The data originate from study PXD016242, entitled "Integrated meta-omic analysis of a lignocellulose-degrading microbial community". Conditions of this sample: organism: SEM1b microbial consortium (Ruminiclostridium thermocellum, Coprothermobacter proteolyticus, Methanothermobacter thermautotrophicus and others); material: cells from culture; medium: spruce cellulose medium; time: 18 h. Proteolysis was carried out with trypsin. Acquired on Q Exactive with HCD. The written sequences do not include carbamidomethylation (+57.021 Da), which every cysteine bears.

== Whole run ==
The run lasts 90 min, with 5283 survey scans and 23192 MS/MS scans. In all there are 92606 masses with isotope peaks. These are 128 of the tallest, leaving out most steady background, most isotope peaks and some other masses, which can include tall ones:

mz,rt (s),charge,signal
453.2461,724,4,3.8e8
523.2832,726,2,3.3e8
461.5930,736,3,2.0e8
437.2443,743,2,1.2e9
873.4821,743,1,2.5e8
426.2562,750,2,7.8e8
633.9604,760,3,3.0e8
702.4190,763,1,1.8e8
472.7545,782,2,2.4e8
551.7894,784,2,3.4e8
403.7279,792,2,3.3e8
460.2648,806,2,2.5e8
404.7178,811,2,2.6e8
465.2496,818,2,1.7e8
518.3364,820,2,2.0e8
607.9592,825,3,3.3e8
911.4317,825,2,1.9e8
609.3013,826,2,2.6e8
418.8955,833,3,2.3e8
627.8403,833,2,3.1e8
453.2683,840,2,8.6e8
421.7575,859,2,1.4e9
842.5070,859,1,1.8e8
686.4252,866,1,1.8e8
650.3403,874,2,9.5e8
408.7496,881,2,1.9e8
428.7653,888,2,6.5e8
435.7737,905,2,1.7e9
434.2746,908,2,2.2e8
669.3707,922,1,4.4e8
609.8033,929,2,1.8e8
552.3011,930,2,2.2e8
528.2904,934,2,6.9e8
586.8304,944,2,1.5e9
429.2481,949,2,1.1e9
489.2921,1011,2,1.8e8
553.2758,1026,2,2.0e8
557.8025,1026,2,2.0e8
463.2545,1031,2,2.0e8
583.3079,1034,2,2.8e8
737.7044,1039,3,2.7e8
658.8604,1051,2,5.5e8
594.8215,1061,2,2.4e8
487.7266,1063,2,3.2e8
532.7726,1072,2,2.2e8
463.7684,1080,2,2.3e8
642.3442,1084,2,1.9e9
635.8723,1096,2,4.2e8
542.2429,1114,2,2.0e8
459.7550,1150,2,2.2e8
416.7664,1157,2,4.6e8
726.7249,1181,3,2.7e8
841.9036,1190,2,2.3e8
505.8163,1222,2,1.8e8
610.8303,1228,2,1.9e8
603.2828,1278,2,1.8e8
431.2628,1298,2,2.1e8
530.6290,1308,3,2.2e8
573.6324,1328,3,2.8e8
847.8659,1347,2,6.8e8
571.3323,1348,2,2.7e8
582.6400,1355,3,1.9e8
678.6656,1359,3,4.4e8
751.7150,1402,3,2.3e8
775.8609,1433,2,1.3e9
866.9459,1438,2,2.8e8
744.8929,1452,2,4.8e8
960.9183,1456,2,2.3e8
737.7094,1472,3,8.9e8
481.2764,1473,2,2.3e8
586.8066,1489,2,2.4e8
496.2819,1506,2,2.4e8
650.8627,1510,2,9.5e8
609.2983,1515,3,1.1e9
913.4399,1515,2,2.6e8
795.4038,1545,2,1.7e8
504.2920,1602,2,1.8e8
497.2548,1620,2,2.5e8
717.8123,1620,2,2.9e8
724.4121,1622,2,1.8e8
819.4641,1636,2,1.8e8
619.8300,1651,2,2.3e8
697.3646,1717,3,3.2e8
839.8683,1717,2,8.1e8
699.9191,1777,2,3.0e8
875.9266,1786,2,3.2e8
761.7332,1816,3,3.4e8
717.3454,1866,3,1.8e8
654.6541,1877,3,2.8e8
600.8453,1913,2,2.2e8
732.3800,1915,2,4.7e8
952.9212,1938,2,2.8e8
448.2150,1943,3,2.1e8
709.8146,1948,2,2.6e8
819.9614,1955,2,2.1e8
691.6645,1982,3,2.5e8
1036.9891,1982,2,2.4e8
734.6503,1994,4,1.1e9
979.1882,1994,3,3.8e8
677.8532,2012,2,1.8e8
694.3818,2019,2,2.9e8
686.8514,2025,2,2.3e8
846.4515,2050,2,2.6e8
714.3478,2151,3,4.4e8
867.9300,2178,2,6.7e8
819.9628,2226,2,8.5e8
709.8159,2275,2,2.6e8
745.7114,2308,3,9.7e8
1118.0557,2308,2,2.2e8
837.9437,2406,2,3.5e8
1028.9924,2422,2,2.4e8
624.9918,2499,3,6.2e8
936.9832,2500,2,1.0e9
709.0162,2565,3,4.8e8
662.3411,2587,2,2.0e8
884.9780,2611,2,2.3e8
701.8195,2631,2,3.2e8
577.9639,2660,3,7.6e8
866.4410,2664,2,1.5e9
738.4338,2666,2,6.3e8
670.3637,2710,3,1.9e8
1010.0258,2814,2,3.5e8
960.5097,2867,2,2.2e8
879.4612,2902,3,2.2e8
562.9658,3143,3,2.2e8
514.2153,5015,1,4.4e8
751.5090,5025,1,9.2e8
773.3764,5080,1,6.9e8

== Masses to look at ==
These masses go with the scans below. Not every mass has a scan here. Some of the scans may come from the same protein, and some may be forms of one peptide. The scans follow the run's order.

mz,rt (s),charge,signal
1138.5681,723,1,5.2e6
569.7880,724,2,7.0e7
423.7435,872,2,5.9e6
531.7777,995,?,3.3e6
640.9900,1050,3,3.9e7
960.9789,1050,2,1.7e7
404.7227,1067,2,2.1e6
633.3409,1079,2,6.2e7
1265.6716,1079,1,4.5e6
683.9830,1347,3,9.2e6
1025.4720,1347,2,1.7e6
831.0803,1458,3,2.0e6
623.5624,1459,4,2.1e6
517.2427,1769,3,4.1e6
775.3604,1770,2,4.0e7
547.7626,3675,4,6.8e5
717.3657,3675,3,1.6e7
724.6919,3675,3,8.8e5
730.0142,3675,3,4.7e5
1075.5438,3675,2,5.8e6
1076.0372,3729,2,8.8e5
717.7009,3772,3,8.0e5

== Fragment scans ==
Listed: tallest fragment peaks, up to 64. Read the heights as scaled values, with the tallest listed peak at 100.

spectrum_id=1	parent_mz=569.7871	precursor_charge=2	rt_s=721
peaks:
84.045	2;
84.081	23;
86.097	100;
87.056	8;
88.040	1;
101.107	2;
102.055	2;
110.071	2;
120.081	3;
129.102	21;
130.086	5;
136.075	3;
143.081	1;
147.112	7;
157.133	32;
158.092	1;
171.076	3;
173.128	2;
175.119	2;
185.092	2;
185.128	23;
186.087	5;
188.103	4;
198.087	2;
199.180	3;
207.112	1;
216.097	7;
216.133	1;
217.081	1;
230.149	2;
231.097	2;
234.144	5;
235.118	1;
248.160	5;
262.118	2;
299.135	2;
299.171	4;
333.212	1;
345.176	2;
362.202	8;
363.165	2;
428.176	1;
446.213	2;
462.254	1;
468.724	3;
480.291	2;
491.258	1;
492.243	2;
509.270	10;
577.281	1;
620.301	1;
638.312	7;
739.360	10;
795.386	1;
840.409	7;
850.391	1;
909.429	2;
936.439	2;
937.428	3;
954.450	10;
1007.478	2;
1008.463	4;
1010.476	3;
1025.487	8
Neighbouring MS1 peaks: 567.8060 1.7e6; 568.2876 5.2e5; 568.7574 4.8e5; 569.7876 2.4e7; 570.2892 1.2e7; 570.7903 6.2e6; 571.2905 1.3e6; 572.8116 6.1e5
Possible sequences: {"KTNFADEVSK": 0.90}
Protein: YvlB/LiaX N-terminal domain-containing protein (Cthe_2130, A3DHA6, Acetivibrio thermocellus)
Annotation: immonium E-H2O 84.045 | immonium K-NH3 84.081 | immonium N 87.056 | immonium D 88.040 | a1 101.107 | immonium E 102.055 | immonium F 120.081 | y1-H2O 129.102 | y1-NH3 130.086 | y1 147.112 | y2-H2O 216.133 | b2 230.149 | y2 234.144 | y3 333.212 | y8-H2O(2+) 446.213 | y4 462.254 | b4 491.258 | y5 577.281 | y7 795.386 | y8 909.429 | y9 1010.476

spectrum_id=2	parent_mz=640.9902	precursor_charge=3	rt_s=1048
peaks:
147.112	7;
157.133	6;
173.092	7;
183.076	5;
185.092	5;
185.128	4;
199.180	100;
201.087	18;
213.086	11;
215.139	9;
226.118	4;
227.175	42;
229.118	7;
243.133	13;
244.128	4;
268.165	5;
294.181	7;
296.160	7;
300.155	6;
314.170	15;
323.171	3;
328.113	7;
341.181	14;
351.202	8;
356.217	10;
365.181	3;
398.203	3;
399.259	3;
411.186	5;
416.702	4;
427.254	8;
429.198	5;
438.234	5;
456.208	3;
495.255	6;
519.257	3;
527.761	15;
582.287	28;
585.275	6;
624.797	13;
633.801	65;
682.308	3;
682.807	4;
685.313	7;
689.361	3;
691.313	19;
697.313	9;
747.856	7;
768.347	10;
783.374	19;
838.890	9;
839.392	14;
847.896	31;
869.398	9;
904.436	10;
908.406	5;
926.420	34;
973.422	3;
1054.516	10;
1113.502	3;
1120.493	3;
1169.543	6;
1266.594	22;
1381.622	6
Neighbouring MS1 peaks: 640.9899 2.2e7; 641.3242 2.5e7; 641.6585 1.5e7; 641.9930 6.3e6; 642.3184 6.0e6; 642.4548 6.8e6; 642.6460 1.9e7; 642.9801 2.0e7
Possible sequences: {"LLEAIDPDKGTADSGSGFK": 0.99}
Protein: YvlB/LiaX N-terminal domain-containing protein (Cthe_2130, A3DHA6, Acetivibrio thermocellus)
Annotation: y1 147.112 | internal AI-CO 157.133 | internal TA 173.092 | internal EA-H2O 183.076 | internal DP-CO 185.092 | internal AI 185.128 | a2 199.180 | internal EA 201.087 | internal DP 213.086 | internal LE-CO 215.139 | b2 227.175 | internal ID 229.118 | internal LE 243.133 | internal DK 244.128 | y2 294.181 | internal LEA-H2O 296.160 | internal AID 300.155 | internal LEA 314.170 | internal DPD 328.113 | internal PDK 341.181 | y3 351.202 | b3 356.217 | internal PDKG 398.203 | a4 399.259 | b4 427.254 | internal EAID 429.198 | y4 438.234 | internal DPDK 456.208 | y5 495.255 | y11(2+) 527.761 | y6 582.287 | y12(2+) 585.275 | y13-H2O(2+) 624.797 | y13(2+) 633.801 | y14-H2O(2+) 682.308 | y14-NH3(2+) 682.807 | y14(2+) 691.313 | y7 697.313 | y15(2+) 747.856 | y8 768.347 | y16(2+) 783.374 | y17-H2O(2+) 838.890 | y17-H2O(2+) 13C 839.392 | y17(2+) 847.896 | y9 869.398 | y18(2+) 904.436 | y10-H2O 908.406 | y10 926.420 | y11 1054.516 | y12 1169.543 | y13 1266.594 | y14 1381.622

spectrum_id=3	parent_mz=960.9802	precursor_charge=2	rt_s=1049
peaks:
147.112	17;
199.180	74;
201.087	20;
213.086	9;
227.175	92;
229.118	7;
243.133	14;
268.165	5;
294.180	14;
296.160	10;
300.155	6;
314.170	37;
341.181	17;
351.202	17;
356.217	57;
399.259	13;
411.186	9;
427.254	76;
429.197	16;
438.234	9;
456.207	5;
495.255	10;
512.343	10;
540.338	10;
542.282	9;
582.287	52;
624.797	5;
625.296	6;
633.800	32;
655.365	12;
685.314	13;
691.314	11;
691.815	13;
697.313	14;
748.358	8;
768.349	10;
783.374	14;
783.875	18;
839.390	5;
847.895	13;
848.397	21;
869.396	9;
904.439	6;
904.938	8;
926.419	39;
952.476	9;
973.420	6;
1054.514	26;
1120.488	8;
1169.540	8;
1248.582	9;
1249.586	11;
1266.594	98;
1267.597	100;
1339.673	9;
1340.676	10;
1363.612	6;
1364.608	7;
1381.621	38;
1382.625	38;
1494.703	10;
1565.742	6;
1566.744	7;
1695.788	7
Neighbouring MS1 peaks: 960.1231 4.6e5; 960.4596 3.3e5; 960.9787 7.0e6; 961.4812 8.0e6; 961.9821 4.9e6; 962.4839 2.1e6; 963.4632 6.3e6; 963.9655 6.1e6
The same neutral mass as scan 2, at another charge and at about the same time. The peaks in common include scan 2's y12, y13, y13(2+), y14, y14(2+), y16(2+), y17(2+) and y18(2+).
Possible sequences: {"LLEAIDPDKGTADSGSGFK": 0.99}
Protein: YvlB/LiaX N-terminal domain-containing protein (Cthe_2130, A3DHA6, Acetivibrio thermocellus)
Annotation: y1 147.112 | a2 199.180 | internal EA 201.087 | internal DP 213.086 | b2 227.175 | internal ID 229.118 | internal LE 243.133 | y2 294.180 | internal LEA-H2O 296.160 | internal AID 300.155 | internal LEA 314.170 | internal PDK 341.181 | y3 351.202 | b3 356.217 | a4 399.259 | b4 427.254 | internal EAID 429.197 | y4 438.234 | internal DPDK 456.207 | y5 495.255 | a5 512.343 | b5 540.338 | y6 582.287 | y13-H2O(2+) 624.797 | y13-H2O(2+) 13C 625.296 | y13(2+) 633.800 | b6 655.365 | y14(2+) 691.314 | y14(2+) 13C 691.815 | y7 697.313 | y8 768.349 | y16(2+) 783.374 | y16(2+) 13C 783.875 | y17(2+) 847.895 | y17(2+) 13C 848.397 | y9 869.396 | y18(2+) 904.439 | y18(2+) 13C 904.938 | y10 926.419 | y11 1054.514 | y12 1169.540 | y13-H2O 1248.582 | y13-H2O 13C 1249.586 | y13 1266.594 | y13 13C 1267.597 | b13 1339.673 | b13 13C 1340.676 | y14-H2O 1363.612 | y14-H2O 13C 1364.608 | y14 1381.621 | y14 13C 1382.625 | y15 1494.703 | y16 1565.742 | y16 13C 1566.744

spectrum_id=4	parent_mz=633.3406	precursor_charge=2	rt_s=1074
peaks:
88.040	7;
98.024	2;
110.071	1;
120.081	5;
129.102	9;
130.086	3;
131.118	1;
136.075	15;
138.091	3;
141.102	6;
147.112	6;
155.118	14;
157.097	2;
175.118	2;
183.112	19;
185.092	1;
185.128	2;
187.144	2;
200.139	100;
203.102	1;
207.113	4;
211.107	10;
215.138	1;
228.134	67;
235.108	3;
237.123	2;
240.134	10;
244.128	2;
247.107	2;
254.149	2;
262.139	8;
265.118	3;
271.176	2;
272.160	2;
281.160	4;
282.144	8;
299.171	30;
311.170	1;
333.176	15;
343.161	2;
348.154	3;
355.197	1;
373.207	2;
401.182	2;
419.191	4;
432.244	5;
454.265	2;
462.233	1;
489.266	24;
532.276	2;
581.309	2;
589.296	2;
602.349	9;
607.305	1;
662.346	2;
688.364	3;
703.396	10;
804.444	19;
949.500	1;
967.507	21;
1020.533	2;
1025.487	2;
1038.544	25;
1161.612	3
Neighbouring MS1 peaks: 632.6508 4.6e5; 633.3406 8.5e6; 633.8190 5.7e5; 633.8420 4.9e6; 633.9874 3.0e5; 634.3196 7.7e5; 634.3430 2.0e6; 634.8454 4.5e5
Possible sequences: {"NLAYTTIGVADK": 0.99}
Protein: YvlB/LiaX N-terminal domain-containing protein (Cthe_2130, A3DHA6, Acetivibrio thermocellus)
Annotation: immonium D 88.040 | y1-H2O 129.102 | y1-NH3 130.086 | immonium Y 136.075 | y1 147.112 | internal GV 157.097 | internal TT-H2O 185.092 | internal LA 185.128 | internal TI-CO 187.144 | a2 200.139 | internal TT 203.102 | internal AY-CO 207.113 | b2-NH3 211.107 | internal TI 215.138 | b2 228.134 | internal AY 235.108 | internal YT-CO 237.123 | y2-H2O 244.128 | internal YT-H2O 247.107 | internal TIG-H2O 254.149 | y2 262.139 | internal YT 265.118 | a3 271.176 | internal TIG 272.160 | b3-H2O 281.160 | b3-NH3 282.144 | b3 299.171 | y3 333.176 | internal GVAD 343.161 | internal TTIG 373.207 | y4 432.244 | b4 462.233 | y5 489.266 | y6 602.349 | y7 703.396 | y8 804.444 | y9-H2O 949.500 | y9 967.507 | y10-H2O 1020.533 | y10 1038.544

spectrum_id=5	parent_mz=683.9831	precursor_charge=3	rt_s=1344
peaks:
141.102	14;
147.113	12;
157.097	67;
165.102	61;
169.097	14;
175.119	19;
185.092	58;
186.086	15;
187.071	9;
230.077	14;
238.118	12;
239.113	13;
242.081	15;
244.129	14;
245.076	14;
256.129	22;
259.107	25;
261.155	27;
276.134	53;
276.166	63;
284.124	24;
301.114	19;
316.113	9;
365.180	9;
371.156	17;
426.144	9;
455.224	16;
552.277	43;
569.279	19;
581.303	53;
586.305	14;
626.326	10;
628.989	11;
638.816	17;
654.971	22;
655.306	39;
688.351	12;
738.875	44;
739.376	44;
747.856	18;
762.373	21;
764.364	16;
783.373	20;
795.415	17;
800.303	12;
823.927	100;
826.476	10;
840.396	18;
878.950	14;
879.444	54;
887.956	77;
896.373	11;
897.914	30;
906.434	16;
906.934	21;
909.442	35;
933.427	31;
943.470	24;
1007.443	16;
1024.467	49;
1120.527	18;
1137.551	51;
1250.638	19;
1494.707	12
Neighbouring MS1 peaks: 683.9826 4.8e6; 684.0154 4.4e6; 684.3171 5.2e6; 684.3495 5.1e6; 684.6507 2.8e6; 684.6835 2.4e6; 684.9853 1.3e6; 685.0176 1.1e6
Possible sequences: {"SPADNADEILDFSREENK": 0.99}
Protein: YvlB/LiaX N-terminal domain-containing protein (Cthe_2130, A3DHA6, Acetivibrio thermocellus)
Annotation: y1 147.113 | a2 157.097 | b2 185.092 | b3-H2O 238.118 | y2-NH3 244.129 | b3 256.129 | y2 261.155 | internal PAD 284.124 | internal ADN 301.114 | internal ADE 316.113 | b4 371.156 | y7(2+) 455.224 | y9(2+) 569.279 | y17(3+) 654.971 | y17(3+) 13C 655.306 | y12(2+) 747.856 | y6 762.373 | y13(2+) 783.373 | b8 800.303 | y14(2+) 840.396 | y15(2+) 897.914 | y7 909.442 | y16(2+) 933.427 | y8-NH3 1007.443 | y8 1024.467 | y9-NH3 1120.527 | y9 1137.551 | y10 1250.638 | y12 1494.707

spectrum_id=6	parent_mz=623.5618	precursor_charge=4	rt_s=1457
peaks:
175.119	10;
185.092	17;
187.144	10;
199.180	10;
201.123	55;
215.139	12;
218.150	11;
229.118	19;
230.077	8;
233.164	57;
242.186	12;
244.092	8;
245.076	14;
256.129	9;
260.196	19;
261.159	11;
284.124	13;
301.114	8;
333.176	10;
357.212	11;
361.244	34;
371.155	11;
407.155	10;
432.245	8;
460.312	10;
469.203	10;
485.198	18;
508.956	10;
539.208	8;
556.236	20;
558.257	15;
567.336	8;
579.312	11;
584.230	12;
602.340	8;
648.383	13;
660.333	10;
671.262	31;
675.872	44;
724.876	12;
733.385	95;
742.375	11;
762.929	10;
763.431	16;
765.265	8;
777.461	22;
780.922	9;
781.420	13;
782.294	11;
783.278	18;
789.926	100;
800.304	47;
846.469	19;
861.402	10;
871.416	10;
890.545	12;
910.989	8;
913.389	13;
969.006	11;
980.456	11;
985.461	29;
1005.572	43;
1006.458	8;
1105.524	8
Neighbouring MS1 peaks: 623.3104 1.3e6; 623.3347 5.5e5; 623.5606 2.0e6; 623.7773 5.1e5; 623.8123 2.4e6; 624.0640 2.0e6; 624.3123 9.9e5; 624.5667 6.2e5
Compared with scan 5, this peptide measures about 441.29 Da heavier. The peaks in common include scan 5's b2, b3, b4 and b8. Shifted by that mass, divided by the ion's charge: that scan's y7(2+) to 675.872 (y11(2+) here), y9(2+) to 789.926 (y13(2+) here).
Possible sequences: {"SPADNADEILDFSREENKVTLK": 0.98}
Protein: YvlB/LiaX N-terminal domain-containing protein (Cthe_2130, A3DHA6, Acetivibrio thermocellus)
Annotation: b2 185.092 | internal TL-CO 187.144 | internal VT 201.123 | internal TL 215.139 | internal LD 229.118 | internal DN 230.077 | y2-H2O 242.186 | internal EN 244.092 | internal DE 245.076 | b3 256.129 | y2 260.196 | internal PAD 284.124 | internal ADN 301.114 | y3 361.244 | b4 371.155 | y4 460.312 | internal PADNA 469.203 | b5 485.198 | b6-NH3 539.208 | b6 556.236 | internal PADNAD 584.230 | y10(2+) 602.340 | b7 671.262 | y11(2+) 675.872 | y12-NH3(2+) 724.876 | y12(2+) 733.385 | y13-H2O(2+) 780.922 | y13-NH3(2+) 781.420 | b8-H2O 782.294 | b8-NH3 783.278 | y13(2+) 789.926 | b8 800.304 | y14(2+) 846.469 | y15(2+) 910.989 | b9 913.389
Further peaks fit a co-eluting peptide: FINEYFVDAK/2 at m/z 623.31, with y2 218.150 | b2 261.159 | y3 333.176 | y4 432.245 | y5 579.312 | y6 742.375 | y7 871.416 | y8 985.461

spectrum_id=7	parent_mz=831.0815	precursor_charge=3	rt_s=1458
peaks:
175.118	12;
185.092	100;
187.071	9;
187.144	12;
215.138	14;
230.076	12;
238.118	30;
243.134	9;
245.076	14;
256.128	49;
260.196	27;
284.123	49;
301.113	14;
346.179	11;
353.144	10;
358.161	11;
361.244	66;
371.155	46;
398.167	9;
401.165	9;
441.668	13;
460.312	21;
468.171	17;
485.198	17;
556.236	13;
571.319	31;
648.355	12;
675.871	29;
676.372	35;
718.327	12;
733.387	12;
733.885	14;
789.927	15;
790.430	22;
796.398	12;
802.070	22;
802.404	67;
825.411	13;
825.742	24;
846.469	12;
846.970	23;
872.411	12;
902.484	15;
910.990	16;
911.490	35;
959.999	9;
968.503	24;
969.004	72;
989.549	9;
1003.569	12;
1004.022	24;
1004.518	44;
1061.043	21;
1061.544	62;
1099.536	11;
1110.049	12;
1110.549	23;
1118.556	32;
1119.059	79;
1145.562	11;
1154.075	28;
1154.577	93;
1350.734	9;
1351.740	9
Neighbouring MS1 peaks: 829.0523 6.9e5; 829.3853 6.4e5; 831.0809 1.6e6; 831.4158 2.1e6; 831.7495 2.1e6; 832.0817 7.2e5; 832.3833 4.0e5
Same neutral mass as scan 6, at another charge and at about the same time. The peaks in common include that scan's y2, y3, y4, y11(2+), y12(2+), y13(2+), y14(2+) and y15(2+).
Possible sequences: {"SPADNADEILDFSREENKVTLK": 0.99}
Protein: YvlB/LiaX N-terminal domain-containing protein (Cthe_2130, A3DHA6, Acetivibrio thermocellus)
Annotation: b2 185.092 | internal AD 187.071 | internal TL-CO 187.144 | internal TL 215.138 | internal DN 230.076 | b3-H2O 238.118 | internal EI 243.134 | internal DE 245.076 | b3 256.128 | y2 260.196 | internal PAD 284.123 | internal ADN 301.113 | b4-H2O 353.144 | internal DEI 358.161 | y3 361.244 | b4 371.155 | internal PADN 398.167 | y4 460.312 | b5-NH3 468.171 | b5 485.198 | b6 556.236 | y11(2+) 675.871 | y11(2+) 13C 676.372 | y12(2+) 733.387 | y12(2+) 13C 733.885 | y13(2+) 789.927 | y13(2+) 13C 790.430 | y21(3+) 802.070 | precursor-NH3(3+) 825.411 | precursor-NH3(3+) 13C 825.742 | y14(2+) 846.469 | y14(2+) 13C 846.970 | y15-NH3(2+) 902.484 | y15(2+) 910.990 | y15(2+) 13C 911.490 | y16(2+) 968.503 | y17(2+) 1004.022 | y17(2+) 13C 1004.518 | y18(2+) 1061.043 | y19-NH3(2+) 1110.049 | y19-NH3(2+) 13C 1110.549 | y19(2+) 1118.556 | y19(2+) 13C 1119.059 | y20-NH3(2+) 1145.562 | y20(2+) 1154.075 | y11 1350.734 | y11 13C 1351.740

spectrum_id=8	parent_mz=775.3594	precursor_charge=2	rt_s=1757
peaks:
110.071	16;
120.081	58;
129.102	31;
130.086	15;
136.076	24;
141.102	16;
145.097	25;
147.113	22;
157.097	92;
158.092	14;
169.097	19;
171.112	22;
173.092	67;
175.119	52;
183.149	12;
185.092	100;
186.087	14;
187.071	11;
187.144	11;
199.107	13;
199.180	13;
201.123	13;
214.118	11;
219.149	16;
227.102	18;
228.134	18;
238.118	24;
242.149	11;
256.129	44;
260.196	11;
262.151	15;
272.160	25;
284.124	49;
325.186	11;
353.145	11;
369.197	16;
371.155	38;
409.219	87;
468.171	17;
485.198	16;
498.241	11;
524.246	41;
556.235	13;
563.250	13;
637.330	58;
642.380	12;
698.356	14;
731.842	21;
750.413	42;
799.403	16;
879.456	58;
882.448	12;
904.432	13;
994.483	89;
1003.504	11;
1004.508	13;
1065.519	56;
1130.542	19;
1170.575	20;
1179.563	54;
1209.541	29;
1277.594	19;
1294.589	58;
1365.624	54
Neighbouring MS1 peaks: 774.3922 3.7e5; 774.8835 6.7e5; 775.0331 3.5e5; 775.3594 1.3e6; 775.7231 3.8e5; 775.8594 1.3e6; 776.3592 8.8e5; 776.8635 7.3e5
Relative to scan 5, this peptide measures about 500.22 Da lighter. Recurring here: that scan's b2, b3 and b4. Moved by the same mass: that scan's y6 to 262.151 (y2 here), y7 to 409.219 (y3 here), y8 to 524.246 (y4 here), y9 to 637.330 (y5 here), y10 to 750.413 (y6 here).
Possible sequences: {"SPADNADEILDFSR": 0.99}
Protein: YvlB/LiaX N-terminal domain-containing protein (Cthe_2130, A3DHA6, Acetivibrio thermocellus)
Annotation: immonium F 120.081 | internal PA-CO 141.102 | a2 157.097 | y1-NH3 158.092 | internal PA 169.097 | y1 175.119 | b2 185.092 | internal NA 186.087 | internal AD 187.071 | a3 228.134 | b3-H2O 238.118 | b3 256.129 | y2 262.151 | internal PAD 284.124 | b4-H2O 353.145 | b4 371.155 | y3 409.219 | b5-NH3 468.171 | b5 485.198 | y4 524.246 | b6 556.235 | y5 637.330 | y13(2+) 731.842 | y6 750.413 | y7 879.456 | y8 994.483 | y9 1065.519 | y10 1179.563 | y11 1294.589 | y12 1365.624

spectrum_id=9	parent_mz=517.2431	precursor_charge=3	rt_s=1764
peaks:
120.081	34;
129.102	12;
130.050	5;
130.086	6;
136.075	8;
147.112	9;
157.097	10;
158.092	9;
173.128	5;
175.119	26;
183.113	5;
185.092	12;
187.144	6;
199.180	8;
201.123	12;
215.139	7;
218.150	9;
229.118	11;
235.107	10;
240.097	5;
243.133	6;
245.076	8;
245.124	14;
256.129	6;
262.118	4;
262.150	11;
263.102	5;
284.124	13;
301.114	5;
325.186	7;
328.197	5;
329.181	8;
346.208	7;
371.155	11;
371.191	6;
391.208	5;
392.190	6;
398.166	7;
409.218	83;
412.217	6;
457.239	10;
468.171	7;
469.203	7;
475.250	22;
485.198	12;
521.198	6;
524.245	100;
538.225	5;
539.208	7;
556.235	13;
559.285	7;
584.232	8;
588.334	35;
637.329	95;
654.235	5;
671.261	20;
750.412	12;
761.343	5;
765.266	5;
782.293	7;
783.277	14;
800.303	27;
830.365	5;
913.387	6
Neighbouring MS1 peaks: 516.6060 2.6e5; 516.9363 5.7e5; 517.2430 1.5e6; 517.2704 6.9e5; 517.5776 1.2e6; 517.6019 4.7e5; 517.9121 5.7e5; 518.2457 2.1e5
Same neutral mass as scan 8, at another charge and at about the same time. The peaks in common include that scan's b5, b6, y1, y2, y3, y4, y5 and y6.
Possible sequences: {"SPADNADEILDFSR": 0.98}
Protein: YvlB/LiaX N-terminal domain-containing protein (Cthe_2130, A3DHA6, Acetivibrio thermocellus)
Annotation: immonium F 120.081 | a2 157.097 | y1-NH3 158.092 | y1 175.119 | b2 185.092 | internal LD-CO 201.123 | internal EI-CO 215.139 | internal LD 229.118 | internal FS 235.107 | internal EI 243.133 | internal DE 245.076 | y2-NH3 245.124 | b3 256.129 | y2 262.150 | internal DF 263.102 | internal PAD 284.124 | internal ADN 301.114 | b4 371.155 | y3-H2O 391.208 | y3-NH3 392.190 | internal PADN 398.166 | y3 409.218 | b5-NH3 468.171 | internal PADNA 469.203 | b5 485.198 | y4 524.245 | b6-H2O 538.225 | b6-NH3 539.208 | b6 556.235 | internal PADNAD 584.232 | y5 637.329 | b7-NH3 654.235 | b7 671.261 | y6 750.412 | b8-H2O 782.293 | b8-NH3 783.277 | b8 800.303 | b9 913.387

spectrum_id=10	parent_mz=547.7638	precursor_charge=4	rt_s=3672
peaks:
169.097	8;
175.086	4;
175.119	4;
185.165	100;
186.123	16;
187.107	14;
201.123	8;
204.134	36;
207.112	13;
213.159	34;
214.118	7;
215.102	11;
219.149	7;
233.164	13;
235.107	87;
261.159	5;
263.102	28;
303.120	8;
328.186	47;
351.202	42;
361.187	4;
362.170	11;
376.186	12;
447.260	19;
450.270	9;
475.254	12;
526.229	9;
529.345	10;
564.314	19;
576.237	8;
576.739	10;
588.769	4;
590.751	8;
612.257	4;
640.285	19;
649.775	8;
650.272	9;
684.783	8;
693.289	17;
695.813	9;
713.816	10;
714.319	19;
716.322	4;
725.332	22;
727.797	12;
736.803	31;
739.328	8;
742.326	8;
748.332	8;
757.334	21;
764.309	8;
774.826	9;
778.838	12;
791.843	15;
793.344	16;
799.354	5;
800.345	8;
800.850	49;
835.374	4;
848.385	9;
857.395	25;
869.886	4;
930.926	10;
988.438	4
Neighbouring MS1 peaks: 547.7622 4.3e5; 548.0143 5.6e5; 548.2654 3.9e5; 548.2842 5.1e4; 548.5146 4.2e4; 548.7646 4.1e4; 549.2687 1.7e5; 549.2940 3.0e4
Possible sequences: {"LVDFISSFVETNSFNVFGK + a potassium ion in place of a proton (+37.956 Da) (site open)": 0.90}
Protein: YvlB/LiaX N-terminal domain-containing protein (Cthe_2130, A3DHA6, Acetivibrio thermocellus)
Annotation: a2 185.165 | y2-H2O 186.123 | y2-NH3 187.107 | internal IS 201.123 | y2 204.134 | internal SF-CO 207.112 | b2 213.159 | internal NV 214.118 | internal VD 215.102 | internal FI-CO 233.164 | internal SF 235.107 | internal FI 261.159 | internal DF 263.102 | b3 328.186 | y3 351.202 | internal FNV 361.187 | internal VDF 362.170 | internal DFI 376.186 | a4 447.260 | y4 450.270 | b4 475.254 | y5 564.314 | y10(2+) 590.751 | y11(2+) 640.285 | y12(2+) 713.816 | y13-H2O(2+) 748.332 | y13(2+) 757.334 | y14-H2O(2+) 791.843 | y14(2+) 800.850 | y15-H2O(2+) 848.385 | y15(2+) 857.395 | y16(2+) 930.926 | y17(2+) 988.438

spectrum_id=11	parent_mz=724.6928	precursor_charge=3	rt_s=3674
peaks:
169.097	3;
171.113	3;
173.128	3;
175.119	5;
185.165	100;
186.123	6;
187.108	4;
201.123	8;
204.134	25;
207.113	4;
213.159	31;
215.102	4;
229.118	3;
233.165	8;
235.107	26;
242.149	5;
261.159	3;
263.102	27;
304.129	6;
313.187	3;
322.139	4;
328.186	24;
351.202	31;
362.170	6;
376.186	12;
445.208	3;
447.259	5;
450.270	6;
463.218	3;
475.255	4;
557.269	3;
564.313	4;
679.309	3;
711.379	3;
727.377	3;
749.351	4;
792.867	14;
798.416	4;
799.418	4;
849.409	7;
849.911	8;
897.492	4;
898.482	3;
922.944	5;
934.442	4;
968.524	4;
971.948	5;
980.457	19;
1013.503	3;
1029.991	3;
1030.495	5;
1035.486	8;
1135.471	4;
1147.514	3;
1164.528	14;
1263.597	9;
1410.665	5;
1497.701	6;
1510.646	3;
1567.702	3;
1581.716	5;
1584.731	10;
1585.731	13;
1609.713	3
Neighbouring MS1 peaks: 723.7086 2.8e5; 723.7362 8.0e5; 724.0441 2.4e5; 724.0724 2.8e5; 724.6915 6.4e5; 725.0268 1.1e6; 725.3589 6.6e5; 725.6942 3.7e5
Compared with scan 10, the neutral mass is about 15.97 Da lighter. Shared peaks include scan 10's b2, b3, b4, y2, y3, y4 and y5. Moved by the same mass, divided by the ion's charge: scan 10's y13(2+) to 749.351, y14(2+) to 792.867, y15(2+) to 849.409, y16(2+) to 922.944, y17(2+) to 980.457.
Possible sequences: {"LVDFISSFVETNSFNVFGK, carrying a sodium ion in place of a proton (+21.982 Da) at an undetermined site": 0.90}
Protein: YvlB/LiaX N-terminal domain-containing protein (Cthe_2130, A3DHA6, Acetivibrio thermocellus)
Annotation: internal IS-CO 173.128 | a2 185.165 | y2-H2O 186.123 | y2-NH3 187.108 | internal IS 201.123 | y2 204.134 | internal SF-CO 207.113 | b2 213.159 | internal VD 215.102 | internal FI-CO 233.165 | internal SF 235.107 | internal FI 261.159 | internal DF 263.102 | internal SSF-H2O 304.129 | internal SSF 322.139 | b3 328.186 | y3 351.202 | internal VDF 362.170 | internal DFI 376.186 | a4 447.259 | y4 450.270 | internal DFIS 463.218 | b4 475.255 | y5 564.313 | y6 711.379 | y13(2+) 749.351 | y14(2+) 792.867 | y7 798.416 | y7 13C 799.418 | y15(2+) 849.409 | y15(2+) 13C 849.911 | y16(2+) 922.944 | y17-NH3(2+) 971.948 | y17(2+) 980.457 | y9 1013.503 | y18(2+) 1029.991 | y18(2+) 13C 1030.495 | y10 1164.528 | y11 1263.597 | y12 1410.665 | y13 1497.701 | y14-NH3 1567.702 | y14 1584.731 | y14 13C 1585.731

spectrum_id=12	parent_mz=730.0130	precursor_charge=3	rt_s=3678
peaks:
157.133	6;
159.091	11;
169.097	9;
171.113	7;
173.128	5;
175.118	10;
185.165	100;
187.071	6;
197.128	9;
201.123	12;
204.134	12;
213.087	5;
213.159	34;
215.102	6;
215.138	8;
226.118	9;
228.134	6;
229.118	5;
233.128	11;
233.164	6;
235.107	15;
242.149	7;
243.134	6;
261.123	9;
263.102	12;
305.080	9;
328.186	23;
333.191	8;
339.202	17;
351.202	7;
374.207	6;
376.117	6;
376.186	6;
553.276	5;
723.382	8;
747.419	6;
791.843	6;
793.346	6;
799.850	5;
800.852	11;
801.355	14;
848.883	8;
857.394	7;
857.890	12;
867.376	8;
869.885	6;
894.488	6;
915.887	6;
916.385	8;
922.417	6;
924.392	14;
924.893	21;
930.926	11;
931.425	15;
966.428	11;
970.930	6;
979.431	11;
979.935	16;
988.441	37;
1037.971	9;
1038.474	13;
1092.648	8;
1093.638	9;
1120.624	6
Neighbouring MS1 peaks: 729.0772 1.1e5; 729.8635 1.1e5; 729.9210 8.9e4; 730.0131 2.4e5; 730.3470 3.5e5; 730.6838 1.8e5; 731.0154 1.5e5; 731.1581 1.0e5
Possible sequences: {"LVDFISSFVETNSFNVFGK with a calcium ion in place of two protons (+37.947 Da) (unlocalised)": 0.40}
Protein: YvlB/LiaX N-terminal domain-containing protein (Cthe_2130, A3DHA6, Acetivibrio thermocellus), if the peptide is right
Annotation: internal IS-CO 173.128 | a2 185.165 | internal IS 201.123 | y2 204.134 | b2 213.159 | internal VD 215.102 | internal SF 235.107 | internal DF 263.102 | b3 328.186 | y3-H2O 333.191 | y3 351.202 | internal DFI 376.186 | y14-H2O(2+) 791.843 | y14(2+) 800.852 | y14(2+) 13C 801.355 | y15-NH3(2+) 848.883 | y15(2+) 857.394 | y15(2+) 13C 857.890 | y16-NH3(2+) 922.417 | y16(2+) 930.926 | y16(2+) 13C 931.425 | y17-H2O(2+) 979.431 | y17-NH3(2+) 979.935 | y17(2+) 988.441 | y18(2+) 1037.971 | y18(2+) 13C 1038.474

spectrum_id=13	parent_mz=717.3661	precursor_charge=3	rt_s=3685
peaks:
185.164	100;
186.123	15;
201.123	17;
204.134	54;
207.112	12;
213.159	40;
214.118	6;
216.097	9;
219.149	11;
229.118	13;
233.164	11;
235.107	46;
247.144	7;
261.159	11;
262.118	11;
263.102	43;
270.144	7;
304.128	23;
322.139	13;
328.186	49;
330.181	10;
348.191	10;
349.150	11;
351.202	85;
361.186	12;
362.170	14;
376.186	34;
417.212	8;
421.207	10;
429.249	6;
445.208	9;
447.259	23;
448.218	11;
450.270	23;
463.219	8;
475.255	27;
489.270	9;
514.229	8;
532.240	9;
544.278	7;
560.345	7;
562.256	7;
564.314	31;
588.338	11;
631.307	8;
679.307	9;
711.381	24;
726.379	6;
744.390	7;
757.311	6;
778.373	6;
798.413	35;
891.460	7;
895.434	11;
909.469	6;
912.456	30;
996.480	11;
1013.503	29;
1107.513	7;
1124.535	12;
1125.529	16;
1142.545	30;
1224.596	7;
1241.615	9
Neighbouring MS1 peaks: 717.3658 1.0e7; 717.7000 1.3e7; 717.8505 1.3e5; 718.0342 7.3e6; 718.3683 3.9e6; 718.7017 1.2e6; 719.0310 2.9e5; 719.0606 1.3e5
Compared with scan 11, this peptide measures about 21.98 Da lighter. Recurring here: scan 11's b4, y2, y3, y4, y5, y6, y7 and y9. Shifted by that mass: scan 11's y10 to 1142.545, y11 to 1241.615.
Possible sequences: {"LVDFISSFVETNSFNVFGK": 0.99}
Protein: YvlB/LiaX N-terminal domain-containing protein (Cthe_2130, A3DHA6, Acetivibrio thermocellus)
Annotation: a2 185.164 | y2-H2O 186.123 | internal IS 201.123 | y2 204.134 | internal SF-CO 207.112 | b2 213.159 | internal NV 214.118 | internal TN 216.097 | internal FV-CO 219.149 | internal VE 229.118 | internal FI-CO 233.164 | internal SF 235.107 | internal FV 247.144 | internal FI 261.159 | internal FN 262.118 | internal DF 263.102 | internal SSF-H2O 304.128 | internal SSF 322.139 | b3 328.186 | internal FIS-H2O 330.181 | internal FIS 348.191 | internal NSF 349.150 | y3 351.202 | internal FNV 361.186 | internal VDF 362.170 | internal DFI 376.186 | internal SSFV 421.207 | a4 447.259 | y8-NH3(2+) 448.218 | y4 450.270 | internal DFIS 463.219 | b4 475.255 | a5 560.345 | y5 564.314 | b5 588.338 | y6 711.381 | b7-H2O 744.390 | y7 798.413 | b8-H2O 891.460 | y8-NH3 895.434 | b8 909.469 | y8 912.456 | y9-NH3 996.480 | y9 1013.503 | y10-H2O 1124.535 | y10-H2O 13C 1125.529 | y10 1142.545 | y11-NH3 1224.596 | y11 1241.615

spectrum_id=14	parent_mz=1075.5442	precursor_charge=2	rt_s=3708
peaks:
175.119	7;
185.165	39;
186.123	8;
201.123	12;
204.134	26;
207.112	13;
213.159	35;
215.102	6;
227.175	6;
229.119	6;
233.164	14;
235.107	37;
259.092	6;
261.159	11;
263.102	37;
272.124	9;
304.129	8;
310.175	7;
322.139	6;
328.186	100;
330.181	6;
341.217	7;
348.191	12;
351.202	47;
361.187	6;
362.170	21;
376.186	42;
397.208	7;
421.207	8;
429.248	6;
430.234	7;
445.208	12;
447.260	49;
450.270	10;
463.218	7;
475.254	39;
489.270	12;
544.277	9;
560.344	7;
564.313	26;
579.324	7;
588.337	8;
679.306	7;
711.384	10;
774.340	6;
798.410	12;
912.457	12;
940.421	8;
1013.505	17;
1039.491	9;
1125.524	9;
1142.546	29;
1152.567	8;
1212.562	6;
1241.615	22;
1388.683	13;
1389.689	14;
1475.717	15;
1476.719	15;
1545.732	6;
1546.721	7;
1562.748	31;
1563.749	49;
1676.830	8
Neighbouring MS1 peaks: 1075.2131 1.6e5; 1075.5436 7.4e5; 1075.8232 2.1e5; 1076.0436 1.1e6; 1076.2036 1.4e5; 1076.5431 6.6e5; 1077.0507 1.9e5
Same neutral mass as scan 13, in a different charge state and at about the same time. Recurring here: scan 13's y4, y5, y6, y7, y8, y9, y10 and y11.
Possible sequences: {"LVDFISSFVETNSFNVFGK": 0.99}
Protein: YvlB/LiaX N-terminal domain-containing protein (Cthe_2130, A3DHA6, Acetivibrio thermocellus)
Annotation: a2 185.165 | y2-H2O 186.123 | internal IS 201.123 | y2 204.134 | internal SF-CO 207.112 | b2 213.159 | internal VD 215.102 | internal VE 229.119 | internal FI-CO 233.164 | internal SF 235.107 | internal FI 261.159 | internal DF 263.102 | internal SSF-H2O 304.129 | b3-H2O 310.175 | internal SSF 322.139 | b3 328.186 | internal FIS-H2O 330.181 | internal FIS 348.191 | y3 351.202 | internal FNV 361.187 | internal VDF 362.170 | internal DFI 376.186 | internal SSFV 421.207 | a4 447.260 | y4 450.270 | internal DFIS 463.218 | b4 475.254 | a5 560.344 | y5 564.313 | b5 588.337 | y6 711.384 | y7 798.410 | y8 912.457 | y9 1013.505 | y10-NH3 1125.524 | y10 1142.546 | y11 1241.615 | y12 1388.683 | y12 13C 1389.689 | y13 1475.717 | y13 13C 1476.719 | y14-NH3 1545.732 | y14 1562.748 | y14 13C 1563.749

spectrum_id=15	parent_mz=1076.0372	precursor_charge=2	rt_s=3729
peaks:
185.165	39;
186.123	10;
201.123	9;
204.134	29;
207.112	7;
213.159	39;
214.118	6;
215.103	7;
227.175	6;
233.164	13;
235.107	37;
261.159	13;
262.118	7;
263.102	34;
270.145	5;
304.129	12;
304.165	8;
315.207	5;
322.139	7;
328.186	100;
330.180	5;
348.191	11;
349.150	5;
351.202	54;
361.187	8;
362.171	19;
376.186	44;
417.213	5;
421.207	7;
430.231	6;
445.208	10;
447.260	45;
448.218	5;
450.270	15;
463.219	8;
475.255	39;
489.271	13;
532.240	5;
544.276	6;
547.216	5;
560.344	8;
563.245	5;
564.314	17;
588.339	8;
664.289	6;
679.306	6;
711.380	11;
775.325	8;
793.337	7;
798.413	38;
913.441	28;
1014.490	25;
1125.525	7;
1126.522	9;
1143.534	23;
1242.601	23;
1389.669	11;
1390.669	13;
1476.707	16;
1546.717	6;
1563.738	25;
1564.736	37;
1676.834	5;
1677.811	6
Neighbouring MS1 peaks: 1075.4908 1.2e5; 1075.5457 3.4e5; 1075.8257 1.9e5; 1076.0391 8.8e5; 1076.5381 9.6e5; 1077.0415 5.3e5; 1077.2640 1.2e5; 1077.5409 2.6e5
Compared with scan 13, the neutral mass is about 0.98 Da heavier. The peaks in common include scan 13's b4, b5, y2, y3, y4, y5, y6 and y7. Shifted by that mass: that scan's y8 to 913.441, y9 to 1014.490, y10 to 1143.534, y11 to 1242.601.
Possible sequences: {"LVDFISSFVETN[Deamidated]SFNVFGK": 0.99}
Protein: YvlB/LiaX N-terminal domain-containing protein (Cthe_2130, A3DHA6, Acetivibrio thermocellus)
Annotation: a2 185.165 | y2-H2O 186.123 | internal IS 201.123 | y2 204.134 | internal SF-CO 207.112 | b2 213.159 | internal NV 214.118 | internal VD 215.103 | internal FI-CO 233.164 | internal SF 235.107 | internal FI 261.159 | internal FN 262.118 | internal DF 263.102 | internal SSF-H2O 304.129 | internal VFG 304.165 | internal SSF 322.139 | b3 328.186 | internal FIS-H2O 330.180 | internal FIS 348.191 | internal SFN 349.150 | y3 351.202 | internal FNV 361.187 | internal VDF 362.171 | internal DFI 376.186 | internal SSFV 421.207 | a4 447.260 | internal SFNV 448.218 | y4 450.270 | internal DFIS 463.219 | b4 475.255 | a5 560.344 | y5 564.314 | b5 588.339 | y6 711.380 | y7 798.413 | y8 913.441 | y9 1014.490 | y10-H2O 1125.525 | y10-H2O 13C 1126.522 | y10 1143.534 | y11 1242.601 | y12 1389.669 | y12 13C 1390.669 | y13 1476.707 | y14-NH3 1546.717 | y14 1563.738 | y14 13C 1564.736

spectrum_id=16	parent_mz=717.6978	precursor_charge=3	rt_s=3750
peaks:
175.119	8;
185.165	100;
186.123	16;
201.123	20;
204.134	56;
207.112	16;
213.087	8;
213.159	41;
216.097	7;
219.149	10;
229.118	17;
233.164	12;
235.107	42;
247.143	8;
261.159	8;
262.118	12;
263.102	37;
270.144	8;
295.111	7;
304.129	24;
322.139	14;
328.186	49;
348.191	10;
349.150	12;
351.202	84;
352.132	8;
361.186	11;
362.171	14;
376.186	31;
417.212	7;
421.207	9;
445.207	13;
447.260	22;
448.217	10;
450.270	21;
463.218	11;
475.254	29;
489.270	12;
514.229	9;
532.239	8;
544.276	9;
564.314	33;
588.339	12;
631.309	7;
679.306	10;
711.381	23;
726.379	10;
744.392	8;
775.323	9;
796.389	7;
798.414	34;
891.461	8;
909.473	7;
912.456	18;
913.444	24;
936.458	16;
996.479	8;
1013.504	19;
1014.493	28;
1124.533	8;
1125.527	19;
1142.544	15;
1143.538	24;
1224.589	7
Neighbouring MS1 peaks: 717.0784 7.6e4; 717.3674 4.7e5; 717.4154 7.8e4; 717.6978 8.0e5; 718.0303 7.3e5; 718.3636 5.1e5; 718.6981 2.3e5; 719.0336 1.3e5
Possible sequences: {"LVDFISSFVETNSFNVFGK picked at isotope +1": 0.90}
Protein: YvlB/LiaX N-terminal domain-containing protein (Cthe_2130, A3DHA6, Acetivibrio thermocellus)
Annotation: a2 185.165 | y2-H2O 186.123 | internal IS 201.123 | y2 204.134 | internal SF-CO 207.112 | b2 213.159 | internal TN 216.097 | internal FV-CO 219.149 | internal VE 229.118 | internal FI-CO 233.164 | internal SF 235.107 | internal FV 247.143 | internal FI 261.159 | internal FN 262.118 | internal DF 263.102 | internal SSF-H2O 304.129 | internal SSF 322.139 | b3 328.186 | internal FIS 348.191 | internal NSF 349.150 | y3 351.202 | internal FNV 361.186 | internal VDF 362.171 | internal DFI 376.186 | internal SSFV 421.207 | a4 447.260 | y8-NH3(2+) 448.217 | y4 450.270 | internal DFIS 463.218 | b4 475.254 | y5 564.314 | b5 588.339 | y6 711.381 | b7-H2O 744.392 | y7 798.414 | b8-H2O 891.461 | b8 909.473 | y8 912.456 | y9-NH3 996.479 | y9 1013.504 | y10-H2O 1124.533 | y10-NH3 1125.527 | y10 1142.544 | y10 13C 1143.538 | y11-NH3 1224.589

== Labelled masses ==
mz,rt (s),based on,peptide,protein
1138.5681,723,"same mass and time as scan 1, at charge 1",KTNFADEVSK,YvlB/LiaX N-terminal domain-containing protein (A3DHA6)
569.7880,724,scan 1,KTNFADEVSK,YvlB/LiaX N-terminal domain-containing protein (A3DHA6)
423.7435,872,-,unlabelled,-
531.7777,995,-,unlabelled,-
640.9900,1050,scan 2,LLEAIDPDKGTADSGSGFK,YvlB/LiaX N-terminal domain-containing protein (A3DHA6)
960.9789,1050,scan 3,LLEAIDPDKGTADSGSGFK,YvlB/LiaX N-terminal domain-containing protein (A3DHA6)
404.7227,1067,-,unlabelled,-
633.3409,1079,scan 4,NLAYTTIGVADK,YvlB/LiaX N-terminal domain-containing protein (A3DHA6)
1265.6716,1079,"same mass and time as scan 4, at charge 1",NLAYTTIGVADK,YvlB/LiaX N-terminal domain-containing protein (A3DHA6)
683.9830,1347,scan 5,SPADNADEILDFSREENK,YvlB/LiaX N-terminal domain-containing protein (A3DHA6)
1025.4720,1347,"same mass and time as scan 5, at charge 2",SPADNADEILDFSREENK,YvlB/LiaX N-terminal domain-containing protein (A3DHA6)
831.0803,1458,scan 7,SPADNADEILDFSREENKVTLK,YvlB/LiaX N-terminal domain-containing protein (A3DHA6)
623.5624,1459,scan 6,SPADNADEILDFSREENKVTLK,YvlB/LiaX N-terminal domain-containing protein (A3DHA6)
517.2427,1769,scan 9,SPADNADEILDFSR,YvlB/LiaX N-terminal domain-containing protein (A3DHA6)
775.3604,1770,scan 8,SPADNADEILDFSR,YvlB/LiaX N-terminal domain-containing protein (A3DHA6)
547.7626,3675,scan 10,LVDFISSFVETNSFNVFGK with a potassium ion in place of a proton (+37.956 Da); the site is not settled,YvlB/LiaX N-terminal domain-containing protein (A3DHA6)
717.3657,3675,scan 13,LVDFISSFVETNSFNVFGK,YvlB/LiaX N-terminal domain-containing protein (A3DHA6)
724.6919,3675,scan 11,LVDFISSFVETNSFNVFGK with a sodium ion in place of a proton (+21.982 Da); the site is not settled,YvlB/LiaX N-terminal domain-containing protein (A3DHA6)
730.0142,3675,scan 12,"LVDFISSFVETNSFNVFGK and a calcium ion in place of two protons (+37.947 Da), position not fixed by the fragments (only a guess)","YvlB/LiaX N-terminal domain-containing protein (A3DHA6), if the peptide is right"
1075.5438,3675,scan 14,LVDFISSFVETNSFNVFGK,YvlB/LiaX N-terminal domain-containing protein (A3DHA6)
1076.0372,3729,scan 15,LVDFISSFVETN[Deamidated]SFNVFGK,YvlB/LiaX N-terminal domain-containing protein (A3DHA6)
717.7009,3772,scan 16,LVDFISSFVETNSFNVFGK picked at isotope +1,YvlB/LiaX N-terminal domain-containing protein (A3DHA6)

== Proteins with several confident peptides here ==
- Scans 1, 2, 3, 4, 5, 6, 7, 8, 9, 10, 11, 13, 14, 15 and 16: 7 peptides of YvlB/LiaX N-terminal domain-containing protein (Cthe_2130, A3DHA6, Acetivibrio thermocellus). These scans cover residues 57-75, 80-89, 127-157 and 203-224 of its 430 residues. Scan 12 may belong here too.